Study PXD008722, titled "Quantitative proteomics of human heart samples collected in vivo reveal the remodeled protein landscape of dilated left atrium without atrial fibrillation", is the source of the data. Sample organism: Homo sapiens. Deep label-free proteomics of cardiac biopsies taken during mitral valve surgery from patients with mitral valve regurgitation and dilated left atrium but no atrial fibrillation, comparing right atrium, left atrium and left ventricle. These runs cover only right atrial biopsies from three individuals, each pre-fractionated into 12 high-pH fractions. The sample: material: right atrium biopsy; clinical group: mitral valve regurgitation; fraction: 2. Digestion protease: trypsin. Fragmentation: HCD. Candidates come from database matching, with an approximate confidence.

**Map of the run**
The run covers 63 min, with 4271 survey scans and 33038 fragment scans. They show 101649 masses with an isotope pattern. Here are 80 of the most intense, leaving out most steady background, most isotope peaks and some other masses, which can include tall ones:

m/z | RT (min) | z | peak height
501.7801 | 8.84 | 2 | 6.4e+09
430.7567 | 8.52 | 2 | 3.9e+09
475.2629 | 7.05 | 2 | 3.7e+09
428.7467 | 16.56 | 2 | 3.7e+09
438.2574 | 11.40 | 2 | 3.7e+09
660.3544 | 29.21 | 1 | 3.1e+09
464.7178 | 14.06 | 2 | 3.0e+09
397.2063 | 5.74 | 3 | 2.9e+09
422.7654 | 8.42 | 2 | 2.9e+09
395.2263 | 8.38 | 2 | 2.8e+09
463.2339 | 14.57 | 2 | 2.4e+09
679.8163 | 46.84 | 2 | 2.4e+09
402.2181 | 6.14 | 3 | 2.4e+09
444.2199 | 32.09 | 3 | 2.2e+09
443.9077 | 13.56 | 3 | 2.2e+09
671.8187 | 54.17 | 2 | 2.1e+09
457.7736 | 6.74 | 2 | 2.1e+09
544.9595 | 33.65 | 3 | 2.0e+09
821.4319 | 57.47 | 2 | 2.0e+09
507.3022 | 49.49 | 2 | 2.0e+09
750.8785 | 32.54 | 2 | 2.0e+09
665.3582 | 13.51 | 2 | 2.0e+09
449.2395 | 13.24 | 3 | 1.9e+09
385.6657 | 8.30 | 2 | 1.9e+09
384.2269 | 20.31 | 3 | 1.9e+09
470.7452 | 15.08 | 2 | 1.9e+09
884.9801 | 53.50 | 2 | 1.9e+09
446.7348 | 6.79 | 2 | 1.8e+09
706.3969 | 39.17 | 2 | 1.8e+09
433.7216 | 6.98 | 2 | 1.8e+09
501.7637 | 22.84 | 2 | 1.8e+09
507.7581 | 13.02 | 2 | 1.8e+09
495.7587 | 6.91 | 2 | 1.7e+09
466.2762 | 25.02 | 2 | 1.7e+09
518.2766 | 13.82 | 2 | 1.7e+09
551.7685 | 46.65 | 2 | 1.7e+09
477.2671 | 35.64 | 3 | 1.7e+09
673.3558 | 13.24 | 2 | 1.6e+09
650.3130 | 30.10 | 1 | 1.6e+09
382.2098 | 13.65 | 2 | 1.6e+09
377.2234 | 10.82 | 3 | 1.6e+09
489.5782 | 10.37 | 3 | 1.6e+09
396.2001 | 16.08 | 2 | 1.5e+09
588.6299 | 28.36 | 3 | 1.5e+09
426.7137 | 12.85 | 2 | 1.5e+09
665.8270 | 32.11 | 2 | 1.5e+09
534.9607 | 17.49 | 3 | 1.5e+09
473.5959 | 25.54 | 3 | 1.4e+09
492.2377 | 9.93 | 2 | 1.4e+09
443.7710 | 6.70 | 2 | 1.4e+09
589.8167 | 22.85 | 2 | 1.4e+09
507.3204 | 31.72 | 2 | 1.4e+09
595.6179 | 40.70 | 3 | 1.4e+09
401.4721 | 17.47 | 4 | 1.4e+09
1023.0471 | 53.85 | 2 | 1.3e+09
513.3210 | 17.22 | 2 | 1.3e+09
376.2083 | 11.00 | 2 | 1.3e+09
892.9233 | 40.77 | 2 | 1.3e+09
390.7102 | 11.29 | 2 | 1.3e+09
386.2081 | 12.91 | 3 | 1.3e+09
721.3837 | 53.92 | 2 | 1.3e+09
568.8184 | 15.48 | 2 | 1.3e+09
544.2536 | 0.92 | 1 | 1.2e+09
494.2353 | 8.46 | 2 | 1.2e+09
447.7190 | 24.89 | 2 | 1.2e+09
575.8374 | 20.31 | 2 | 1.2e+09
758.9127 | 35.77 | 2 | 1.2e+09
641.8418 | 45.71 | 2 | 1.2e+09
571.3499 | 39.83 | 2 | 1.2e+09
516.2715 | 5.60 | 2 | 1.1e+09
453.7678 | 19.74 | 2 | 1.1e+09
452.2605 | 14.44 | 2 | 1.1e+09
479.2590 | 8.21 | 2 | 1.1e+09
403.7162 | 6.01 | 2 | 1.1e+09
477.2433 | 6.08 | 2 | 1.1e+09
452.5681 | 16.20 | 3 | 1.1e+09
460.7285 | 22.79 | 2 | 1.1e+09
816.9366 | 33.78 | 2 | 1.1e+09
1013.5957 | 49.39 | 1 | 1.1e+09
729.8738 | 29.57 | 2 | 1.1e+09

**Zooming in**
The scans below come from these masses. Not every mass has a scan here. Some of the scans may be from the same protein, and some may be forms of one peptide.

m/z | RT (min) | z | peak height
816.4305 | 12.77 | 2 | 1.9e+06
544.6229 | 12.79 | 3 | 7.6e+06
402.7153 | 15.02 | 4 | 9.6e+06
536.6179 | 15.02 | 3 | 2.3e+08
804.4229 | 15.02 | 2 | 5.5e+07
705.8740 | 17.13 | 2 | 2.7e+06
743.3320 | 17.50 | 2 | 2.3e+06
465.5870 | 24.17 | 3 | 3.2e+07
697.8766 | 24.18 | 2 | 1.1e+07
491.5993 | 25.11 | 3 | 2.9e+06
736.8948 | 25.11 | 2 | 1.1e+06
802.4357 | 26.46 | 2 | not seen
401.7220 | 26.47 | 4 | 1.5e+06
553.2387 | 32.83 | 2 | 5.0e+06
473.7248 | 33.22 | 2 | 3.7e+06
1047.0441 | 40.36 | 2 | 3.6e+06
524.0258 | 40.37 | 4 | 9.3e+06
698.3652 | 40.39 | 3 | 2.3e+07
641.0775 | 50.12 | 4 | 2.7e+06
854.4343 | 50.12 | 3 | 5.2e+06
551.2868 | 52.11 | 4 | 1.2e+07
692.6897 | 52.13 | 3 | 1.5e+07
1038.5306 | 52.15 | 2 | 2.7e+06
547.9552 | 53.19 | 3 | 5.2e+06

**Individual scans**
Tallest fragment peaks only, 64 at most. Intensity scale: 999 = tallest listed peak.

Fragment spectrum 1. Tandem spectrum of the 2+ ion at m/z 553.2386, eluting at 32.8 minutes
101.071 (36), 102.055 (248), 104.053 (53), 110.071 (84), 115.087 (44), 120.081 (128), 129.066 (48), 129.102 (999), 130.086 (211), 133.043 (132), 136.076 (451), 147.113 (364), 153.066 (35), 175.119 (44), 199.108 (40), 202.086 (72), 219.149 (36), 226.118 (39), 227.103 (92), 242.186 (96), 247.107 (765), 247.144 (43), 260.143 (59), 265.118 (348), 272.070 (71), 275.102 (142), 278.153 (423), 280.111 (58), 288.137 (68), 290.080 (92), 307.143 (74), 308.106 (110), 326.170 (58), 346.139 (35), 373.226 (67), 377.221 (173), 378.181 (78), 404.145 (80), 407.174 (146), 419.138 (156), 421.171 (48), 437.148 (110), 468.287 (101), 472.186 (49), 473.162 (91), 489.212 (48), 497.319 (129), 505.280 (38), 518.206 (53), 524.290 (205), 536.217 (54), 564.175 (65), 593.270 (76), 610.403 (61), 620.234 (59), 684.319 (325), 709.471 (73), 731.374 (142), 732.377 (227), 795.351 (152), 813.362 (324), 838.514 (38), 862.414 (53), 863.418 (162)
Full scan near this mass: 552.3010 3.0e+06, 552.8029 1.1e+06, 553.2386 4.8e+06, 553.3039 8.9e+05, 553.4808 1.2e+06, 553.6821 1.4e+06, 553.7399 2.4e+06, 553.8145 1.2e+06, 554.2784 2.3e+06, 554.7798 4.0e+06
Explained peaks: y1 = 147.113 | y2 = 278.153 | y3 = 377.221 | y4 = 524.290 | y5 = 684.319 | y6 = 813.362 | y1-H2O = 129.102 | y1-NH3 = 130.086 | y2-H2O = 260.143 | y6-H2O = 795.351 | b2-H2O = 275.102 | b3-H2O = 404.145 | b4-H2O = 564.175 | a1 = 102.055 | a2 = 265.118 | int FV-CO = 219.149 | int FV = 247.144 | int EC(+57.02)-H2O = 272.070 | int C(+57.02)F-CO = 280.111 | int EC(+57.02) = 290.080 | int C(+57.02)F = 308.106 | int C(+57.02)FV = 407.174 | int EC(+57.02)F-H2O = 419.138 | int EC(+57.02)F = 437.148 | int EC(+57.02)FV = 536.217 | M immonium = 104.053 | F immonium = 120.081 | C(cam) immonium = 133.043 | Y immonium = 136.076
Interpretation: EYEC(+57.02)FVMK
Conf.: very strong

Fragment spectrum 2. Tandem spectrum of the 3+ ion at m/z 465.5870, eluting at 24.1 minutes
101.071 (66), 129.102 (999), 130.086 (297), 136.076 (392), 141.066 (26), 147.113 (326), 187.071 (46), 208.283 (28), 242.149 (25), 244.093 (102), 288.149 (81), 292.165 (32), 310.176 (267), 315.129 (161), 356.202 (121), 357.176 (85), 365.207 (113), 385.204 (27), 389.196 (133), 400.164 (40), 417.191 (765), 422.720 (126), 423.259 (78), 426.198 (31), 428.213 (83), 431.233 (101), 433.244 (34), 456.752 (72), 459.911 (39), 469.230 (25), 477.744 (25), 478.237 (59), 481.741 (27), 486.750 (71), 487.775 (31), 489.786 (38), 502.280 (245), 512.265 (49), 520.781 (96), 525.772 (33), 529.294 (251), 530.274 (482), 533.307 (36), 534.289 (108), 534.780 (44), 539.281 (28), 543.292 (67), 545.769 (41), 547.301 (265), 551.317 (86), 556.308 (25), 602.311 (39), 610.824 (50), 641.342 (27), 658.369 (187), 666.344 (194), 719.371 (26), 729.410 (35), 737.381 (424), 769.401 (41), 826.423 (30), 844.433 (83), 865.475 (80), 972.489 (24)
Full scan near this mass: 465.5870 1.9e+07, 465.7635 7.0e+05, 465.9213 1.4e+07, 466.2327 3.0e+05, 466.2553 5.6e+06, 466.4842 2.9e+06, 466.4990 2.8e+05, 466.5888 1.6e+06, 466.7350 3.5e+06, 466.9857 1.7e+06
Explained peaks: y1 = 147.113 | y2 = 310.176 | y3 = 423.259 | y4 = 551.317 | y5 = 666.344 | y6 = 737.381 | y7 = 865.475 | y7^2 = 433.244 | y8^2 = 489.786 | b2 = 288.149 | b3 = 417.191 | b4 = 530.274 | b5 = 658.369 | b6 = 729.410 | b6^2 = 365.207 | b7 = 844.433 | b7^2 = 422.720 | b8 = 972.489 | b8^2 = 486.750 | b9^2 = 543.292 | y1-H2O = 129.102 | y1-NH3 = 130.086 | y2-H2O = 292.165 | y4-H2O = 533.307 | y4-NH3 = 534.289 | y6-H2O = 719.371 | y10-H2O^2 = 610.824 | b3-NH3 = 400.164 | b4-H2O = 512.265 | b5-NH3 = 641.342 | b6-H2O^2 = 356.202 | b7-H2O = 826.423 | b8-H2O^2 = 477.744 | b8-NH3^2 = 478.237 | b9-NH3^2 = 534.780 | a3 = 389.196 | a4 = 502.280 | p-NH3^3 = 459.911 | int AD = 187.071 | int QL = 242.149 | int DQ = 244.093 | int ADQ = 315.129 | int DQL = 357.176 | int ADQL = 428.213 | Q immonium = 101.071 | Y immonium = 136.076
Interpretation: RMELKADQLYK
Conf.: very strong

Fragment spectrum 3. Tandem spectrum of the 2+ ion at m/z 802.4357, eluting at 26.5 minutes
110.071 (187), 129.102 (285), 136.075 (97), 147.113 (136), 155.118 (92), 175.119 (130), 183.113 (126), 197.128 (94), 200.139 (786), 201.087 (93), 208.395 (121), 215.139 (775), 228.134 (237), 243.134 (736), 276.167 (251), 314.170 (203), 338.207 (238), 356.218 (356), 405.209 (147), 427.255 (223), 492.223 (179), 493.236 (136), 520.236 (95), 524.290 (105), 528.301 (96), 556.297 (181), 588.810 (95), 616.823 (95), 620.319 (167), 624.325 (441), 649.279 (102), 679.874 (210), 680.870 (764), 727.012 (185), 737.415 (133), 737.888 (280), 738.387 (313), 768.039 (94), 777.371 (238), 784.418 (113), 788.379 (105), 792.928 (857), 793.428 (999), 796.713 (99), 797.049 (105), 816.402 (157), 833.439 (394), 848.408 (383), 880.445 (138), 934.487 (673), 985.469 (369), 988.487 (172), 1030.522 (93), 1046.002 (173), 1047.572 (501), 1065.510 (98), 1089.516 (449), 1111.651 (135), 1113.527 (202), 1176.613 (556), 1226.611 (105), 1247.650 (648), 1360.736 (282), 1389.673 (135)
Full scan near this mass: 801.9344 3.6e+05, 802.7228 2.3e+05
Explained peaks: y1 = 147.113 | y5 = 492.223 | y6 = 620.319 | y8 = 833.439 | y9 = 934.487 | y10 = 1047.572 | y10^2 = 524.290 | y11 = 1176.613 | y11^2 = 588.810 | y12 = 1247.650 | y12^2 = 624.325 | y13 = 1360.736 | y13^2 = 680.870 | y14^2 = 737.415 | b2 = 243.134 | b3 = 356.218 | b4 = 427.255 | b5 = 556.297 | b10 = 1111.651 | y1-H2O = 129.102 | y2-H2O = 200.139 | b3-H2O = 338.207 | a2 = 215.139 | a5 = 528.301 | p-H2O^2 = 792.928 | p-NH3^2 = 793.428 | int AE = 201.087 | int LAE = 314.170
Interpretation: EILAELTGRKGGC(+57.02)AK selected as M+1
Conf.: very strong

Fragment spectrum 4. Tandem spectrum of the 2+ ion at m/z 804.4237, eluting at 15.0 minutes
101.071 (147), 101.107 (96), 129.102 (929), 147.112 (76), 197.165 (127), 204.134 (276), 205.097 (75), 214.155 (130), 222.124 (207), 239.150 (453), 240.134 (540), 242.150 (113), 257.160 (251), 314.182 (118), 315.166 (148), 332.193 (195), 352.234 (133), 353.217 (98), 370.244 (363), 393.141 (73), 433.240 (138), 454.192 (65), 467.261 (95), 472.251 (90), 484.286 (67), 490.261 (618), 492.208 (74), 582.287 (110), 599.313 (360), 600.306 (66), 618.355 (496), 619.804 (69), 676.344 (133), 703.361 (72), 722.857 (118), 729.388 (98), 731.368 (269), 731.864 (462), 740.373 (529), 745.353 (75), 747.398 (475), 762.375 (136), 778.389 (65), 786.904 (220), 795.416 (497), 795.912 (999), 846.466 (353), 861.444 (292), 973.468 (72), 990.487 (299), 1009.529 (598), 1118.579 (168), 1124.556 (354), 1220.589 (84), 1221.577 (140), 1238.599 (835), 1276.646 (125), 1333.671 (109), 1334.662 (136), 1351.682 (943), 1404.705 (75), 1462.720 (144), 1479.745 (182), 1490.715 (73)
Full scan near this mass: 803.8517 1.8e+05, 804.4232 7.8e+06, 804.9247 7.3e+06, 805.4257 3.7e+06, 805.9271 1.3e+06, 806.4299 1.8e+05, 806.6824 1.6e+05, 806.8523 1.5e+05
Explained peaks: y1 = 147.112 | y2 = 204.134 | y3 = 332.193 | y4 = 433.240 | y5 = 490.261 | y6 = 618.355 | y7 = 747.398 | y8 = 846.466 | y9 = 1009.529 | y10 = 1124.556 | y11 = 1238.599 | y11^2 = 619.804 | y12 = 1351.682 | y12^2 = 676.344 | y13 = 1479.745 | y13^2 = 740.373 | b2 = 257.160 | b3 = 370.244 | b4 = 484.286 | b5 = 599.313 | b6 = 762.375 | b7 = 861.444 | b8 = 990.487 | b9 = 1118.579 | b11 = 1276.646 | b12 = 1404.705 | b13^2 = 731.368 | y1-H2O = 129.102 | y3-H2O = 314.182 | y3-NH3 = 315.166 | y5-H2O = 472.251 | y7-H2O = 729.388 | y11-H2O = 1220.589 | y11-NH3 = 1221.577 | y12-H2O = 1333.671 | y12-NH3 = 1334.662 | y13-NH3 = 1462.720 | y13-NH3^2 = 731.864 | b2-H2O = 239.150 | b2-NH3 = 240.134 | b3-H2O = 352.234 | b3-NH3 = 353.217 | b4-NH3 = 467.261 | b5-NH3 = 582.287 | b6-NH3 = 745.353 | b8-NH3 = 973.468 | b13-NH3^2 = 722.857 | a1 = 101.107 | p-H2O^2 = 795.416 | p-NH3^2 = 795.912 | int QI-CO = 214.155 | int QI = 242.150 | int NDY = 393.141 | int NDYV = 492.208 | Q immonium = 101.071
Interpretation: KQINDYVEKGTQGK
Conf.: very strong

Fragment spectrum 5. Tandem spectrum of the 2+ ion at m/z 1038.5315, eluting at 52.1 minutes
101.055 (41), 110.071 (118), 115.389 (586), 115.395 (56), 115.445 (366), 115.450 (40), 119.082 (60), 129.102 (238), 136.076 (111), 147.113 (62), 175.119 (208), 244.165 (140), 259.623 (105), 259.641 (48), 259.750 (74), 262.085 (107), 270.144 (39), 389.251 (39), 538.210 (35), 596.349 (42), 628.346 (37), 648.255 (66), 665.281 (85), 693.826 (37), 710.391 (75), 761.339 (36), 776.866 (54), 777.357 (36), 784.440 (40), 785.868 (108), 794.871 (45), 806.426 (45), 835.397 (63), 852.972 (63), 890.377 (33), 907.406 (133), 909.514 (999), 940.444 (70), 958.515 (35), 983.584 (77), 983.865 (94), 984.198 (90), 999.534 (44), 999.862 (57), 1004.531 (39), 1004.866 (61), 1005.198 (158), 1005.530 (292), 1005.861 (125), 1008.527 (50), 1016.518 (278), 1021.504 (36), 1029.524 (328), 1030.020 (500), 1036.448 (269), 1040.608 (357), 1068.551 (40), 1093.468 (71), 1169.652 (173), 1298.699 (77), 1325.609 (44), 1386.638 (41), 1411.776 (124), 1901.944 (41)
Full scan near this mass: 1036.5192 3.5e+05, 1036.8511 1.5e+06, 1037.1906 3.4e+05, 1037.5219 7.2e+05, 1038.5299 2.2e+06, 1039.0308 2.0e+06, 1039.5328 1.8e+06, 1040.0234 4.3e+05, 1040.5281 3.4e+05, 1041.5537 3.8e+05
Explained peaks: y1 = 175.119 | y3 = 389.251 | y9 = 983.584 | y10 = 1040.608 | y11 = 1169.652 | y12 = 1298.699 | y13 = 1411.776 | y14^2 = 784.440 | y15^2 = 852.972 | y16^2 = 909.514 | b5 = 665.281 | b7 = 907.406 | b8 = 1036.448 | b9 = 1093.468 | b12 = 1386.638 | b12^2 = 693.826 | b14^2 = 794.871 | b17 = 1901.944 | y17-NH3^2 = 958.515 | b5-NH3 = 648.255 | b6-NH3 = 761.339 | b7-NH3 = 890.377 | b14-H2O^2 = 785.868 | b15-H2O^2 = 835.397 | p-H2O^2 = 1029.524 | p-NH3^2 = 1030.020 | H immonium = 110.071
Interpretation: C(+39.99)DLHRLEEGPPVTTVLTR
Conf.: moderate

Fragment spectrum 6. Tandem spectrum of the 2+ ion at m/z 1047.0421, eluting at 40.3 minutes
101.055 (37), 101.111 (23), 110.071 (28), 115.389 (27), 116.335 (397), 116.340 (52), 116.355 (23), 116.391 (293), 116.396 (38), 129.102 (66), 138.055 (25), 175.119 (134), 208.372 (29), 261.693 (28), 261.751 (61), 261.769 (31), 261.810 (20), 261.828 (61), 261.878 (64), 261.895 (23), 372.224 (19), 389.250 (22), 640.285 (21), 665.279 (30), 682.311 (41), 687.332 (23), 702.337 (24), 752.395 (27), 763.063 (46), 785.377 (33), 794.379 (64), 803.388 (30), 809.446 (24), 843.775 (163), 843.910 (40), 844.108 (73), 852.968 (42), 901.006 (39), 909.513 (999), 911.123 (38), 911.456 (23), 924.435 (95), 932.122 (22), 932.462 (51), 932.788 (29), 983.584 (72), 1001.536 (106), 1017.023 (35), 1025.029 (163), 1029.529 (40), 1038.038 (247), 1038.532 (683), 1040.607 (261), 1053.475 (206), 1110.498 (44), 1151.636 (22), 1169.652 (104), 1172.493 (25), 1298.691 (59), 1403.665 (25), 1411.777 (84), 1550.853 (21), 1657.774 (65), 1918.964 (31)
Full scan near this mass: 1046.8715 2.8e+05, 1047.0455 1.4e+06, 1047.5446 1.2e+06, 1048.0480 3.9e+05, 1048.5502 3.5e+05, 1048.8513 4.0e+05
Explained peaks: y1 = 175.119 | y3 = 389.250 | y9 = 983.584 | y10 = 1040.607 | y11 = 1169.652 | y12 = 1298.691 | y13 = 1411.777 | y15^2 = 852.968 | y16^2 = 909.513 | b5 = 682.311 | b7 = 924.435 | b8 = 1053.475 | b9 = 1110.498 | b12 = 1403.665 | b12^2 = 702.337 | b14^2 = 803.388 | b17 = 1918.964 | y3-NH3 = 372.224 | y11-H2O = 1151.636 | y14-NH3 = 1550.853 | y16-NH3^2 = 901.006 | b5-NH3 = 665.279 | b14-H2O^2 = 794.379 | b15-H2O^2 = 843.910 | p-H2O^2 = 1038.038 | p-NH3^2 = 1038.532 | H immonium = 110.071
Interpretation: C(+57.02)DLHRLEEGPPVTTVLTR
Conf.: very strong

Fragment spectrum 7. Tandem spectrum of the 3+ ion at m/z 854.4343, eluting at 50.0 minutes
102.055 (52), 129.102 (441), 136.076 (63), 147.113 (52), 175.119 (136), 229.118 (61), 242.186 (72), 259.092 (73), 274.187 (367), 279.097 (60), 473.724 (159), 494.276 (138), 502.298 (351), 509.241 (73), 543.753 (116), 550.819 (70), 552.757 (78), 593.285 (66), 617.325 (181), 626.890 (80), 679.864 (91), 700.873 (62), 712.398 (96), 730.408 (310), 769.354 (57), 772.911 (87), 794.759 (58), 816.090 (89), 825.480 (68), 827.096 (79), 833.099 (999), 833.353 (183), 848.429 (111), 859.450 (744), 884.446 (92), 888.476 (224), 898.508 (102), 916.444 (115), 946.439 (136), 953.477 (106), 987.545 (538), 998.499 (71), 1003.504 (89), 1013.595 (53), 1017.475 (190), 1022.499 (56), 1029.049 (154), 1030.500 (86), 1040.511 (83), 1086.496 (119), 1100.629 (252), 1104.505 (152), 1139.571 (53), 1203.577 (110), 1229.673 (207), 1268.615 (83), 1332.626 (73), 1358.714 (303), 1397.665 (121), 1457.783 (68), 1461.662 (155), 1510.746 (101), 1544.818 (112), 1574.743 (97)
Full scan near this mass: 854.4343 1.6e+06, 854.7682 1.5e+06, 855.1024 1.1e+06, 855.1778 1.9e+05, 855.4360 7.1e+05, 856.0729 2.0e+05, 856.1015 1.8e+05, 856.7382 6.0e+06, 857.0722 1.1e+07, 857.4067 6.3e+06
Explained peaks: y1 = 175.119 | y2 = 274.187 | y4 = 502.298 | y5 = 617.325 | y6 = 730.408 | y7 = 859.450 | y8 = 987.545 | y8^2 = 494.276 | y9 = 1100.629 | y9^2 = 550.819 | y10 = 1229.673 | y11 = 1358.714 | y11^2 = 679.864 | y12 = 1457.783 | y13 = 1544.818 | y13^2 = 772.911 | y21^3 = 816.090 | b7 = 833.353 | b8 = 946.439 | b8^2 = 473.724 | b9 = 1017.475 | b9^2 = 509.241 | b10 = 1104.505 | b10^2 = 552.757 | b11 = 1203.577 | b12 = 1332.626 | b13 = 1461.662 | b14 = 1574.743 | b16^2 = 916.444 | b18^2 = 1030.500 | y6-H2O = 712.398 | b7-CH4SO = 769.354 | b9-CH4SO = 953.477 | b10-CH4SO = 1040.511 | b10-H2O = 1086.496 | b10-H2O^2 = 543.753 | b11-H2O^2 = 593.285 | b12-CH4SO = 1268.615 | b13-CH4SO = 1397.665 | b14-CH4SO = 1510.746 | p-CH4SO^3 = 833.099 | p-H2O^3 = 848.429 | int VE = 229.118 | int LK = 242.186 | int EE = 259.092 | E immonium = 102.055
Interpretation: DRM(+15.99)VNSNLASVEELKEIDVEVR
Conf.: very strong

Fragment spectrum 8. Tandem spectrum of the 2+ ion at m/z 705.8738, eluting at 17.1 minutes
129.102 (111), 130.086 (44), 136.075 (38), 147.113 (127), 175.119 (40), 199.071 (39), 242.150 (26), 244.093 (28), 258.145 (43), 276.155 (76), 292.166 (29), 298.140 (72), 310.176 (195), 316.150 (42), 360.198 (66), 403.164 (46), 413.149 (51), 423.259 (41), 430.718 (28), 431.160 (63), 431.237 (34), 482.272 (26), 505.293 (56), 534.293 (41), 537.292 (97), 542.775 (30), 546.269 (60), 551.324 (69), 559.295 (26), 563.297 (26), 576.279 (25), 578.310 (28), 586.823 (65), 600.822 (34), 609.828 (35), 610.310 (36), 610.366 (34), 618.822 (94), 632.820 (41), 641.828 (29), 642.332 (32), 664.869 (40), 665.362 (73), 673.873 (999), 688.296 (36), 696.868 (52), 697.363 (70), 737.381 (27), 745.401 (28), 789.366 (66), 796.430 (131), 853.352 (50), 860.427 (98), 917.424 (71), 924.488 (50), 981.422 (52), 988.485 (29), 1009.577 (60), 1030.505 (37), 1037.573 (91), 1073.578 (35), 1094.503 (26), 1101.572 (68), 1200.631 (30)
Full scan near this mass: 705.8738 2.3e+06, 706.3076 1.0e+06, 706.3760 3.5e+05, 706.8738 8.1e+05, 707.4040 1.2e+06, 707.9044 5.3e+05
Against scan 2, this peptide measures about 15.99 Da heavier. The peaks in common include that scan's y1, y2, y3 and y6. Moved by the same mass, divided by the ion's charge: that scan's b4 to 546.269, b6 to 745.401, b7 to 860.427, b7^2 to 430.718, b8 to 988.485.
Explained peaks: y1 = 147.113 | y2 = 310.176 | y3 = 423.259 | y6 = 737.381 | b4 = 546.269 | b6 = 745.401 | b7 = 860.427 | b7^2 = 430.718 | b8 = 988.485 | b9 = 1101.572 | b10^2 = 632.820 | y1-H2O = 129.102 | y1-NH3 = 130.086 | y2-H2O = 292.166 | y4-NH3 = 534.293 | y10-H2O^2 = 618.822 | b4-CH4SO = 482.272 | b5-CH4SO = 610.366 | b7-CH4SO = 796.430 | b8-CH4SO = 924.488 | b9-CH4SO = 1037.573 | b9-NH3^2 = 542.775 | b10-CH4SO = 1200.631 | a9 = 1073.578 | p-CH4SO^2 = 673.873 | p-H2O^2 = 696.868 | p-NH3^2 = 697.363 | Y immonium = 136.075
Interpretation: RM(+15.99)ELKADQLYK
Conf.: very strong

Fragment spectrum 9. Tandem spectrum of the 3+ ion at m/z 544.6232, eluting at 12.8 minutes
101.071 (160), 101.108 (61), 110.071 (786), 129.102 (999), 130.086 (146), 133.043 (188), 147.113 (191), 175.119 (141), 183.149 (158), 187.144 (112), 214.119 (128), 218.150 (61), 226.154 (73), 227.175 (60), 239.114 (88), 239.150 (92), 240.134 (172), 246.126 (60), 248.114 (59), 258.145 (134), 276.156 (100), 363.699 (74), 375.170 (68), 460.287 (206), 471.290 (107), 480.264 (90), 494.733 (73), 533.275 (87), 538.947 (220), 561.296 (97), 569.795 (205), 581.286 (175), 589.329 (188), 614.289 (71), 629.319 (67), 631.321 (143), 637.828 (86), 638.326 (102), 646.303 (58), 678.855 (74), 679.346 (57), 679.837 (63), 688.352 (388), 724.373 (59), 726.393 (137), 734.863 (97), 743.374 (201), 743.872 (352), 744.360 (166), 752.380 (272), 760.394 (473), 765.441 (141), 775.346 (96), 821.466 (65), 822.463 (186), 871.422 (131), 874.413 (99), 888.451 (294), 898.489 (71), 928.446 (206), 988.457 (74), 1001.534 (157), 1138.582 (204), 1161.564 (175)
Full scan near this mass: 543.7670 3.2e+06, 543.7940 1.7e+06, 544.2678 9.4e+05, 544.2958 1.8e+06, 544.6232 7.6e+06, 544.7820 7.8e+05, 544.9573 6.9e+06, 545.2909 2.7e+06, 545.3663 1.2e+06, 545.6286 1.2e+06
Explained peaks: y1 = 147.113 | y2 = 276.156 | y4 = 561.296 | y6 = 760.394 | y7 = 888.451 | y8 = 1001.534 | y9 = 1161.564 | y9^2 = 581.286 | y10^2 = 637.828 | y11^2 = 688.352 | y12^2 = 752.380 | b4 = 471.290 | b5 = 631.321 | b11^2 = 678.855 | b12^2 = 743.374 | y1-H2O = 129.102 | y1-NH3 = 130.086 | y2-H2O = 258.145 | y7-NH3 = 871.422 | y10-NH3^2 = 629.319 | y11-H2O^2 = 679.346 | y11-NH3^2 = 679.837 | y12-NH3^2 = 743.872 | b2-H2O = 239.150 | b2-NH3 = 240.134 | b5-NH3 = 614.289 | b6-H2O = 726.393 | b6-H2O^2 = 363.699 | b12-NH3^2 = 734.863 | a1 = 101.108 | p-NH3^3 = 538.947 | int TLC(+57.02) = 375.170 | Q immonium = 101.071 | C(cam) immonium = 133.043 | y10^2 isotope = 638.326
Interpretation: KQTLC(+57.02)LQAQREEK
Conf.: very strong

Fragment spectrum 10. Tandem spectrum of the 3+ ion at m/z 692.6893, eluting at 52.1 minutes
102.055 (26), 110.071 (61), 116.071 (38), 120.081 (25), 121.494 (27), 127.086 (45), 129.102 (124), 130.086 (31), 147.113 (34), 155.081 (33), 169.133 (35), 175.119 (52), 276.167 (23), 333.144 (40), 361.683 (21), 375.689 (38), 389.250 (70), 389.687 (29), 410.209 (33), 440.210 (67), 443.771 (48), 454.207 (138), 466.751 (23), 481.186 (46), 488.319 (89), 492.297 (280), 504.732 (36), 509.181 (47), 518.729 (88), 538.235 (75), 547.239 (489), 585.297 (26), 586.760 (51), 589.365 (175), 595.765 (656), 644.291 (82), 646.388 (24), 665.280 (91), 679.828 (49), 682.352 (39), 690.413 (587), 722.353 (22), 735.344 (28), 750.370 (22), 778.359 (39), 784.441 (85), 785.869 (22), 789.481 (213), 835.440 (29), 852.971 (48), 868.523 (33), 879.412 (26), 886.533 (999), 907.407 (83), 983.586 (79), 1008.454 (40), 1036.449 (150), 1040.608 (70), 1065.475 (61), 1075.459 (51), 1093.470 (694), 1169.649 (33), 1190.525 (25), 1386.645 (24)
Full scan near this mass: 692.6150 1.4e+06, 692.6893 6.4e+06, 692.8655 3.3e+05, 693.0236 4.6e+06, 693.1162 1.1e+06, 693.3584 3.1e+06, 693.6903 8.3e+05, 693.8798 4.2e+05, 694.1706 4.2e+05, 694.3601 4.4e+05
Relative to scan 6, the neutral mass is about 17.02 Da lighter. Shared peaks include scan 6's y1, y3, y9, y10, y11 and y15^2. Shifted by that mass: scan 6's b5 to 665.280, b7 to 907.407, b8 to 1036.449, b9 to 1093.470, b12 to 1386.645.
Explained peaks: y1 = 175.119 | y2 = 276.167 | y3 = 389.250 | y4 = 488.319 | y5 = 589.365 | y6 = 690.413 | y7 = 789.481 | y8 = 886.533 | y8^2 = 443.771 | y9 = 983.586 | y9^2 = 492.297 | y10 = 1040.608 | y11 = 1169.649 | y14^2 = 784.441 | y15^2 = 852.971 | b4 = 509.181 | b5 = 665.280 | b5^2 = 333.144 | b6 = 778.359 | b6^2 = 389.687 | b7 = 907.407 | b7^2 = 454.207 | b8 = 1036.449 | b8^2 = 518.729 | b9 = 1093.470 | b9^2 = 547.239 | b10 = 1190.525 | b10^2 = 595.765 | b11^2 = 644.291 | b12 = 1386.645 | y8-H2O = 868.523 | b9-H2O = 1075.459 | b9-H2O^2 = 538.235 | b10-H2O^2 = 586.760 | b13-H2O^2 = 735.344 | b14-H2O^2 = 785.869 | a4 = 481.186 | a6 = 750.370 | a7 = 879.412 | a8 = 1008.454 | a9 = 1065.475 | int GP-CO = 127.086 | int GP = 155.081 | E immonium = 102.055 | H immonium = 110.071
Interpretation: C(+39.99)DLHRLEEGPPVTTVLTR
Conf.: moderate

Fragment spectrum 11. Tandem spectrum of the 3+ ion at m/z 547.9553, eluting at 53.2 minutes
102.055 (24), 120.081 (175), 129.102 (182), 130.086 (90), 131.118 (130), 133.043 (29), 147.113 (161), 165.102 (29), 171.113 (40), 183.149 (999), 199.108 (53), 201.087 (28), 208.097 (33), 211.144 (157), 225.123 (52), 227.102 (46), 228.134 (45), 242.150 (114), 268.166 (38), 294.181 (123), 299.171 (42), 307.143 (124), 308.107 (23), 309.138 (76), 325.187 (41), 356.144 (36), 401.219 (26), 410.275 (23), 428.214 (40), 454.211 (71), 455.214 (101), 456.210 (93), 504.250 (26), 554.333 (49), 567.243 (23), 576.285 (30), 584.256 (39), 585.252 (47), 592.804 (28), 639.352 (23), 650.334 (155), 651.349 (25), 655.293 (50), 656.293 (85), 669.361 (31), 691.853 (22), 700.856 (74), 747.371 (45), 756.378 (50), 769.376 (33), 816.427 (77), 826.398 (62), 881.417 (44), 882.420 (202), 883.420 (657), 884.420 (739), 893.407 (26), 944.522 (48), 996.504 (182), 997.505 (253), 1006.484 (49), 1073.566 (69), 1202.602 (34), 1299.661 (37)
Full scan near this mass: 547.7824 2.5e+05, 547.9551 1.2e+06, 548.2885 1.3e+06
Explained peaks: y1 = 147.113 | y2 = 294.181 | y4 = 554.333 | y5 = 669.361 | y6 = 816.427 | y7 = 944.522 | y8 = 1073.566 | y9 = 1202.602 | y10 = 1299.661 | y10^2 = 650.334 | y11^2 = 700.856 | b2 = 242.150 | y1-H2O = 129.102 | y1-NH3 = 130.086 | y5-H2O = 651.349 | y9-H2O^2 = 592.804 | y11-H2O^2 = 691.853 | y12-NH3^2 = 756.378 | b2-NH3 = 225.123 | b3-H2O = 325.187 | int PEE = 356.144 | int QTPE = 456.210 | E immonium = 102.055 | F immonium = 120.081
Interpretation: LQTPEEKFDFLFK
Conf.: very strong

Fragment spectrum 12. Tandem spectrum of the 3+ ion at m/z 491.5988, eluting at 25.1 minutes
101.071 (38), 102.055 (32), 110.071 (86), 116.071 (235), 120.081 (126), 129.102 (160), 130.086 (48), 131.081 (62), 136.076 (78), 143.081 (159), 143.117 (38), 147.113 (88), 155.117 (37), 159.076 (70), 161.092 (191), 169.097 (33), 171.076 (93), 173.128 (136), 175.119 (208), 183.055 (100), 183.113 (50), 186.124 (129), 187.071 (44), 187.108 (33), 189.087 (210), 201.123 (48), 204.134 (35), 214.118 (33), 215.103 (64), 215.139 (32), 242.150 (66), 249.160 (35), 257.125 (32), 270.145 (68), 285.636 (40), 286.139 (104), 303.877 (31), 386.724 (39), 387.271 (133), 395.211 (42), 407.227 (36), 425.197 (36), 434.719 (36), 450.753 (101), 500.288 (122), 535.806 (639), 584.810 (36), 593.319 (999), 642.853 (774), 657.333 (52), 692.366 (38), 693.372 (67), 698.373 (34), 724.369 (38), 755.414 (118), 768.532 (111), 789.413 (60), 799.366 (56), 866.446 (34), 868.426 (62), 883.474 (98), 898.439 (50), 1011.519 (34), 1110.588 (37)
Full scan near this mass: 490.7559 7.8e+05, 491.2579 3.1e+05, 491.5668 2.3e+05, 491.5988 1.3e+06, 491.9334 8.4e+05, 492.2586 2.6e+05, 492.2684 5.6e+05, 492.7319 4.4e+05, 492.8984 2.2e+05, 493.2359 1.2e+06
Explained peaks: y1 = 175.119 | y3 = 387.271 | y7^2 = 386.724 | y8^2 = 450.753 | y9^2 = 500.288 | y10^2 = 535.806 | y11^2 = 593.319 | y12^2 = 642.853 | y13^2 = 693.372 | b2 = 189.087 | y7-NH3 = 755.414 | y8-NH3 = 883.474 | y11-NH3^2 = 584.810 | b2-H2O = 171.076 | b3-H2O = 270.145 | a2 = 161.092 | int DA-CO = 159.076 | int TV-CO = 173.128 | int TV-H2O = 183.113 | int DA = 187.071 | int VD-CO = 187.108 | int TV = 201.123 | int VD = 215.103 | int VDA = 286.139 | Q immonium = 101.071
Interpretation: STVDAVQGGRDVLR
Conf.: very strong

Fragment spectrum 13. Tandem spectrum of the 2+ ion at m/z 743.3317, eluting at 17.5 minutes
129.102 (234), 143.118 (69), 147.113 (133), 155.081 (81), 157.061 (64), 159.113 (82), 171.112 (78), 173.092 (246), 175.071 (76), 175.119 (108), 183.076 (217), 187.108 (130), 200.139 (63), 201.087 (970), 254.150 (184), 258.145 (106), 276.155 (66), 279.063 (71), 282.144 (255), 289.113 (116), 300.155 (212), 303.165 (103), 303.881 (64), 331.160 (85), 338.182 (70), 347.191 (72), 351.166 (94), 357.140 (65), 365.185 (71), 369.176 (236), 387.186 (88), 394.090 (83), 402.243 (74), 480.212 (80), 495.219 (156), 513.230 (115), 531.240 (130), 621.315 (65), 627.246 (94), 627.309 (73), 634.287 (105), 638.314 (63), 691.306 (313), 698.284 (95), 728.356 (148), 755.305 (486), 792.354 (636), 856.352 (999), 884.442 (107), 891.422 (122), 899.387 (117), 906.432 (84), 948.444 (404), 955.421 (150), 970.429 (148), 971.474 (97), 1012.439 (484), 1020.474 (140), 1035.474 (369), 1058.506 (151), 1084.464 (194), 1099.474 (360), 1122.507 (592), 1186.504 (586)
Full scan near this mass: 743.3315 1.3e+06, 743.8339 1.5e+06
Explained peaks: y1 = 147.113 | y2 = 276.155 | y3 = 347.191 | y5 = 638.314 | y7 = 899.387 | y8 = 970.429 | y9 = 1084.464 | b2 = 175.071 | b3 = 289.113 | y1-H2O = 129.102 | y2-H2O = 258.145 | y8-CH4SO = 906.432 | y9-CH4SO = 1020.474 | y12-NH3^2 = 691.306 | b2-H2O = 157.061
Interpretation: SSNLNANM(+15.99)YQAEK
Conf.: strong

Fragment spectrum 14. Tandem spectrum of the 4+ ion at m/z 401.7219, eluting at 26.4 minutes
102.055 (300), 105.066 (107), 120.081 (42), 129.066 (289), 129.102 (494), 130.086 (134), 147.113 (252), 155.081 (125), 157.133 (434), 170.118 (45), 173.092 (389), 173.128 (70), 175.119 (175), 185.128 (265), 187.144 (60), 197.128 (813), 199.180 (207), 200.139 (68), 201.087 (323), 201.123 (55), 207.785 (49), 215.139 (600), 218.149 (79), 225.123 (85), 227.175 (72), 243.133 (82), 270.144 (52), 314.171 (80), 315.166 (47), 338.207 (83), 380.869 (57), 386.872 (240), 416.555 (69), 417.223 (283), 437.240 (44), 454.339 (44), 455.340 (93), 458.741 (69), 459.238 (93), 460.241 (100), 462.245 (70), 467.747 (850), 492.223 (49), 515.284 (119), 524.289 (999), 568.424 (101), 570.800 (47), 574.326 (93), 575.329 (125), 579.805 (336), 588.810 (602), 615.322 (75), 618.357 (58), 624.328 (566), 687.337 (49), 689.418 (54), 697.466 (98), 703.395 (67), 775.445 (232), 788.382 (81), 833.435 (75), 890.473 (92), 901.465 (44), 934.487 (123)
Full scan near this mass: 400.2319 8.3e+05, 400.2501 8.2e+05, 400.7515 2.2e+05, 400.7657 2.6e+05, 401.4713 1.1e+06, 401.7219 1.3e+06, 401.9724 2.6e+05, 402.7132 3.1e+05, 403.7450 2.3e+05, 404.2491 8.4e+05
Explained peaks: y1 = 147.113 | y2 = 218.149 | y5 = 492.223 | y8 = 833.435 | y8^2 = 417.223 | y9 = 934.487 | y9^2 = 467.747 | y10^2 = 524.289 | y11^2 = 588.810 | y12^2 = 624.328 | y12^3 = 416.555 | b2 = 243.133 | y1-H2O = 129.102 | y1-NH3 = 130.086 | y2-H2O = 200.139 | y2-NH3 = 201.123 | y9-H2O^2 = 458.741 | y9-NH3^2 = 459.238 | y10-H2O^2 = 515.284 | y11-H2O^2 = 579.805 | y12-H2O^2 = 615.322 | b2-H2O = 225.123 | b3-H2O = 338.207 | a1 = 102.055 | a2 = 215.139 | int LA-CO = 157.133 | int AE-CO = 173.092 | int LA = 185.128 | int IL-CO = 199.180 | int AE = 201.087 | int IL = 227.175 | int LAE = 314.171
Interpretation: EILAELTGRKGGC(+57.02)AK selected as M+1
Conf.: very strong

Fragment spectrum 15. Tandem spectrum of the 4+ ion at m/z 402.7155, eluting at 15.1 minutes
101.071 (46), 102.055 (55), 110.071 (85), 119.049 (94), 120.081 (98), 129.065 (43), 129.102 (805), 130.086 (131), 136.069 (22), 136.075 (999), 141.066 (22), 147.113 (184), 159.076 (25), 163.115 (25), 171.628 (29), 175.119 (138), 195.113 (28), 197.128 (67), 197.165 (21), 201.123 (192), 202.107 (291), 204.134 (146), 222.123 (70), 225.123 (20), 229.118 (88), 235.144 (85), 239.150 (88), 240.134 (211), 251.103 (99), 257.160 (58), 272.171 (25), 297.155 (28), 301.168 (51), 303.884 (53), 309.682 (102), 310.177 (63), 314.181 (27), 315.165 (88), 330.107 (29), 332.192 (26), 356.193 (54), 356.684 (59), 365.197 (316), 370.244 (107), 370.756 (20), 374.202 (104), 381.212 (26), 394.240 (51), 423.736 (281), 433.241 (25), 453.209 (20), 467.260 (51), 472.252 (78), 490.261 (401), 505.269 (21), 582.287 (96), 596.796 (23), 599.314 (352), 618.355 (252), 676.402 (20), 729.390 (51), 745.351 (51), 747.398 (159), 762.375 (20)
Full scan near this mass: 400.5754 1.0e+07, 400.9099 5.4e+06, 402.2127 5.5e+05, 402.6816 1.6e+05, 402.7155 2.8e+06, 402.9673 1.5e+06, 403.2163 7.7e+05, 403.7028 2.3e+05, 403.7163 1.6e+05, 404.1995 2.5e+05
Same neutral mass as scan 4, in a different charge state and at about the same time. Recurring here: that scan's b6, y1, y2, y3, y4, y5, y6 and y7.
Explained peaks: y1 = 147.113 | y2 = 204.134 | y3 = 332.192 | y4 = 433.241 | y5 = 490.261 | y6 = 618.355 | y6^2 = 309.682 | y7 = 747.398 | y7^2 = 374.202 | y8^2 = 423.736 | y9^2 = 505.269 | b2 = 257.160 | b3 = 370.244 | b5 = 599.314 | b6 = 762.375 | y1-H2O = 129.102 | y1-NH3 = 130.086 | y3-H2O = 314.181 | y3-NH3 = 315.165 | y5-H2O = 472.252 | y6-NH3^2 = 301.168 | y7-H2O = 729.390 | y7-H2O^2 = 365.197 | b2-H2O = 239.150 | b2-NH3 = 240.134 | b2-H2O^2 = 120.081 | b4-NH3 = 467.260 | b5-NH3 = 582.287 | b6-NH3 = 745.351 | int GT-H2O = 141.066 | int GT = 159.076 | int VE-CO = 201.123 | int VE = 229.118 | int QIN = 356.193 | Q immonium = 101.071 | E immonium = 102.055 | Y immonium = 136.075
Interpretation: KQINDYVEKGTQGK
Conf.: very strong

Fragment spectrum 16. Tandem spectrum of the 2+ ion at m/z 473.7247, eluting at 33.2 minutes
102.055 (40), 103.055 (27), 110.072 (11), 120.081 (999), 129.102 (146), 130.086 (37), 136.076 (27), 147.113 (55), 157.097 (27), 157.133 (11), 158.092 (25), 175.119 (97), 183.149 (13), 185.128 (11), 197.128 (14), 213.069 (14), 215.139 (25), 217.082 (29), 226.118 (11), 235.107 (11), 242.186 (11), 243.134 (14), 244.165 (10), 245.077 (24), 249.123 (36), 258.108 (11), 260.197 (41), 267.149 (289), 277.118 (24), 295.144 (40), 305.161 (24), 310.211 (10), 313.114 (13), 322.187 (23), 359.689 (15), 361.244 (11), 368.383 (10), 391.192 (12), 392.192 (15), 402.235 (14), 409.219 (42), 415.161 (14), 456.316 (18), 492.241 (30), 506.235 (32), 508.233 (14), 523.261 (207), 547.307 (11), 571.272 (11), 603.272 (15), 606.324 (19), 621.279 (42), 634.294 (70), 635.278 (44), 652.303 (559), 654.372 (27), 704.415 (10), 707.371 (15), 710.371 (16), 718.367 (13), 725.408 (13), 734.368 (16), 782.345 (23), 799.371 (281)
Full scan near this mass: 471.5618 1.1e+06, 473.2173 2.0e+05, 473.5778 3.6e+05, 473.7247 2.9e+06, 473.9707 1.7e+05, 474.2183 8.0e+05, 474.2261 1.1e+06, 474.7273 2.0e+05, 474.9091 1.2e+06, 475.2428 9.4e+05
Explained peaks: y1 = 175.119 | y2 = 322.187 | y3 = 409.219 | y4 = 523.261 | y5 = 652.303 | y6 = 799.371 | b2 = 295.144 | y1-NH3 = 158.092 | y2-NH3 = 305.161 | y3-NH3 = 392.192 | y4-NH3 = 506.235 | y5-H2O = 634.294 | y5-NH3 = 635.278 | y6-NH3 = 782.345 | a2 = 267.149 | int SF = 235.107 | int FE-CO = 249.123 | int FE = 277.118 | E immonium = 102.055 | F immonium = 120.081
Interpretation: FFENSFR
Conf.: very strong

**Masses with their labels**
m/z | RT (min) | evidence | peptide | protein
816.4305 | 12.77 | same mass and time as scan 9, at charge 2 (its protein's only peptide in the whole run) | KQTLC(+57.02)LQAQREEK | WASHC2A (rests on one peptide)
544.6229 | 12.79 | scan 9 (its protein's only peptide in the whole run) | KQTLC(+57.02)LQAQREEK | WASHC2A (rests on one peptide)
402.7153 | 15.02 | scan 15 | KQINDYVEKGTQGK | SERPINA1
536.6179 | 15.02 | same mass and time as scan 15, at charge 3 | KQINDYVEKGTQGK | SERPINA1
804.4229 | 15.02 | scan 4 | KQINDYVEKGTQGK | SERPINA1
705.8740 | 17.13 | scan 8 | RM(+15.99)ELKADQLYK | PDHA1 (or a close relative)
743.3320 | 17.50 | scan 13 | SSNLNANM(+15.99)YQAEK | TTN
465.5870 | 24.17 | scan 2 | RMELKADQLYK | PDHA1 (or a close relative)
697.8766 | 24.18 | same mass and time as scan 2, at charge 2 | RMELKADQLYK | PDHA1 (or a close relative)
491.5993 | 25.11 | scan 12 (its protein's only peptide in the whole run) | STVDAVQGGRDVLR | RNF31 (rests on one peptide)
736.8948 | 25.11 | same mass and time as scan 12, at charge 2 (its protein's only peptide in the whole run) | STVDAVQGGRDVLR | RNF31 (rests on one peptide)
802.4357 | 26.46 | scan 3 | EILAELTGRKGGC(+57.02)AK selected as M+1 | PDHA1
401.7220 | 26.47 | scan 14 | EILAELTGRKGGC(+57.02)AK selected as M+1 | PDHA1
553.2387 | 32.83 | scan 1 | EYEC(+57.02)FVMK | TXLNB
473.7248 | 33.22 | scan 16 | FFENSFR | TTN
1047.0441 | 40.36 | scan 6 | C(+57.02)DLHRLEEGPPVTTVLTR | PDHA1
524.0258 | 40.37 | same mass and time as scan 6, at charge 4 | C(+57.02)DLHRLEEGPPVTTVLTR | PDHA1
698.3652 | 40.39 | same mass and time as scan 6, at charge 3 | C(+57.02)DLHRLEEGPPVTTVLTR | PDHA1
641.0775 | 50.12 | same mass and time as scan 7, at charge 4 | DRM(+15.99)VNSNLASVEELKEIDVEVR | PDHA1
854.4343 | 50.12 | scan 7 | DRM(+15.99)VNSNLASVEELKEIDVEVR | PDHA1
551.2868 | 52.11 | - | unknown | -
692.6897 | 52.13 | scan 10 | C(+39.99)DLHRLEEGPPVTTVLTR (uncertain) | PDHA1, if the peptide is right
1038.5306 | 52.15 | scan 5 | C(+39.99)DLHRLEEGPPVTTVLTR (uncertain) | PDHA1, if the peptide is right
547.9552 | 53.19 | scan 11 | LQTPEEKFDFLFK | TXLNB

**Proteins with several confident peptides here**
- Scans 1 and 11: 2 peptides of Beta-taxilin (TXLNB, Q8N3L3). These scans cover residues 155-167 and 429-436 of its 684 residues.
- Scans 2, 3, 6, 7, 8 and 14: 4 peptides of Pyruvate dehydrogenase E1 component subunit alpha, somatic form, mitochondrial (PDHA1, P08559). These scans cover residues 41-58, 73-83, 133-147 and 322-343 of its 390 residues. 1 of the peptides could also come from a close relative. Scans 5 and 10 may belong here too.
- Scans 13 and 16: 2 peptides of Isoform 6 of Titin (TTN, Q8WZ42-6). These scans cover residues 3930-3936 and 4504-4516 of its 5604 residues.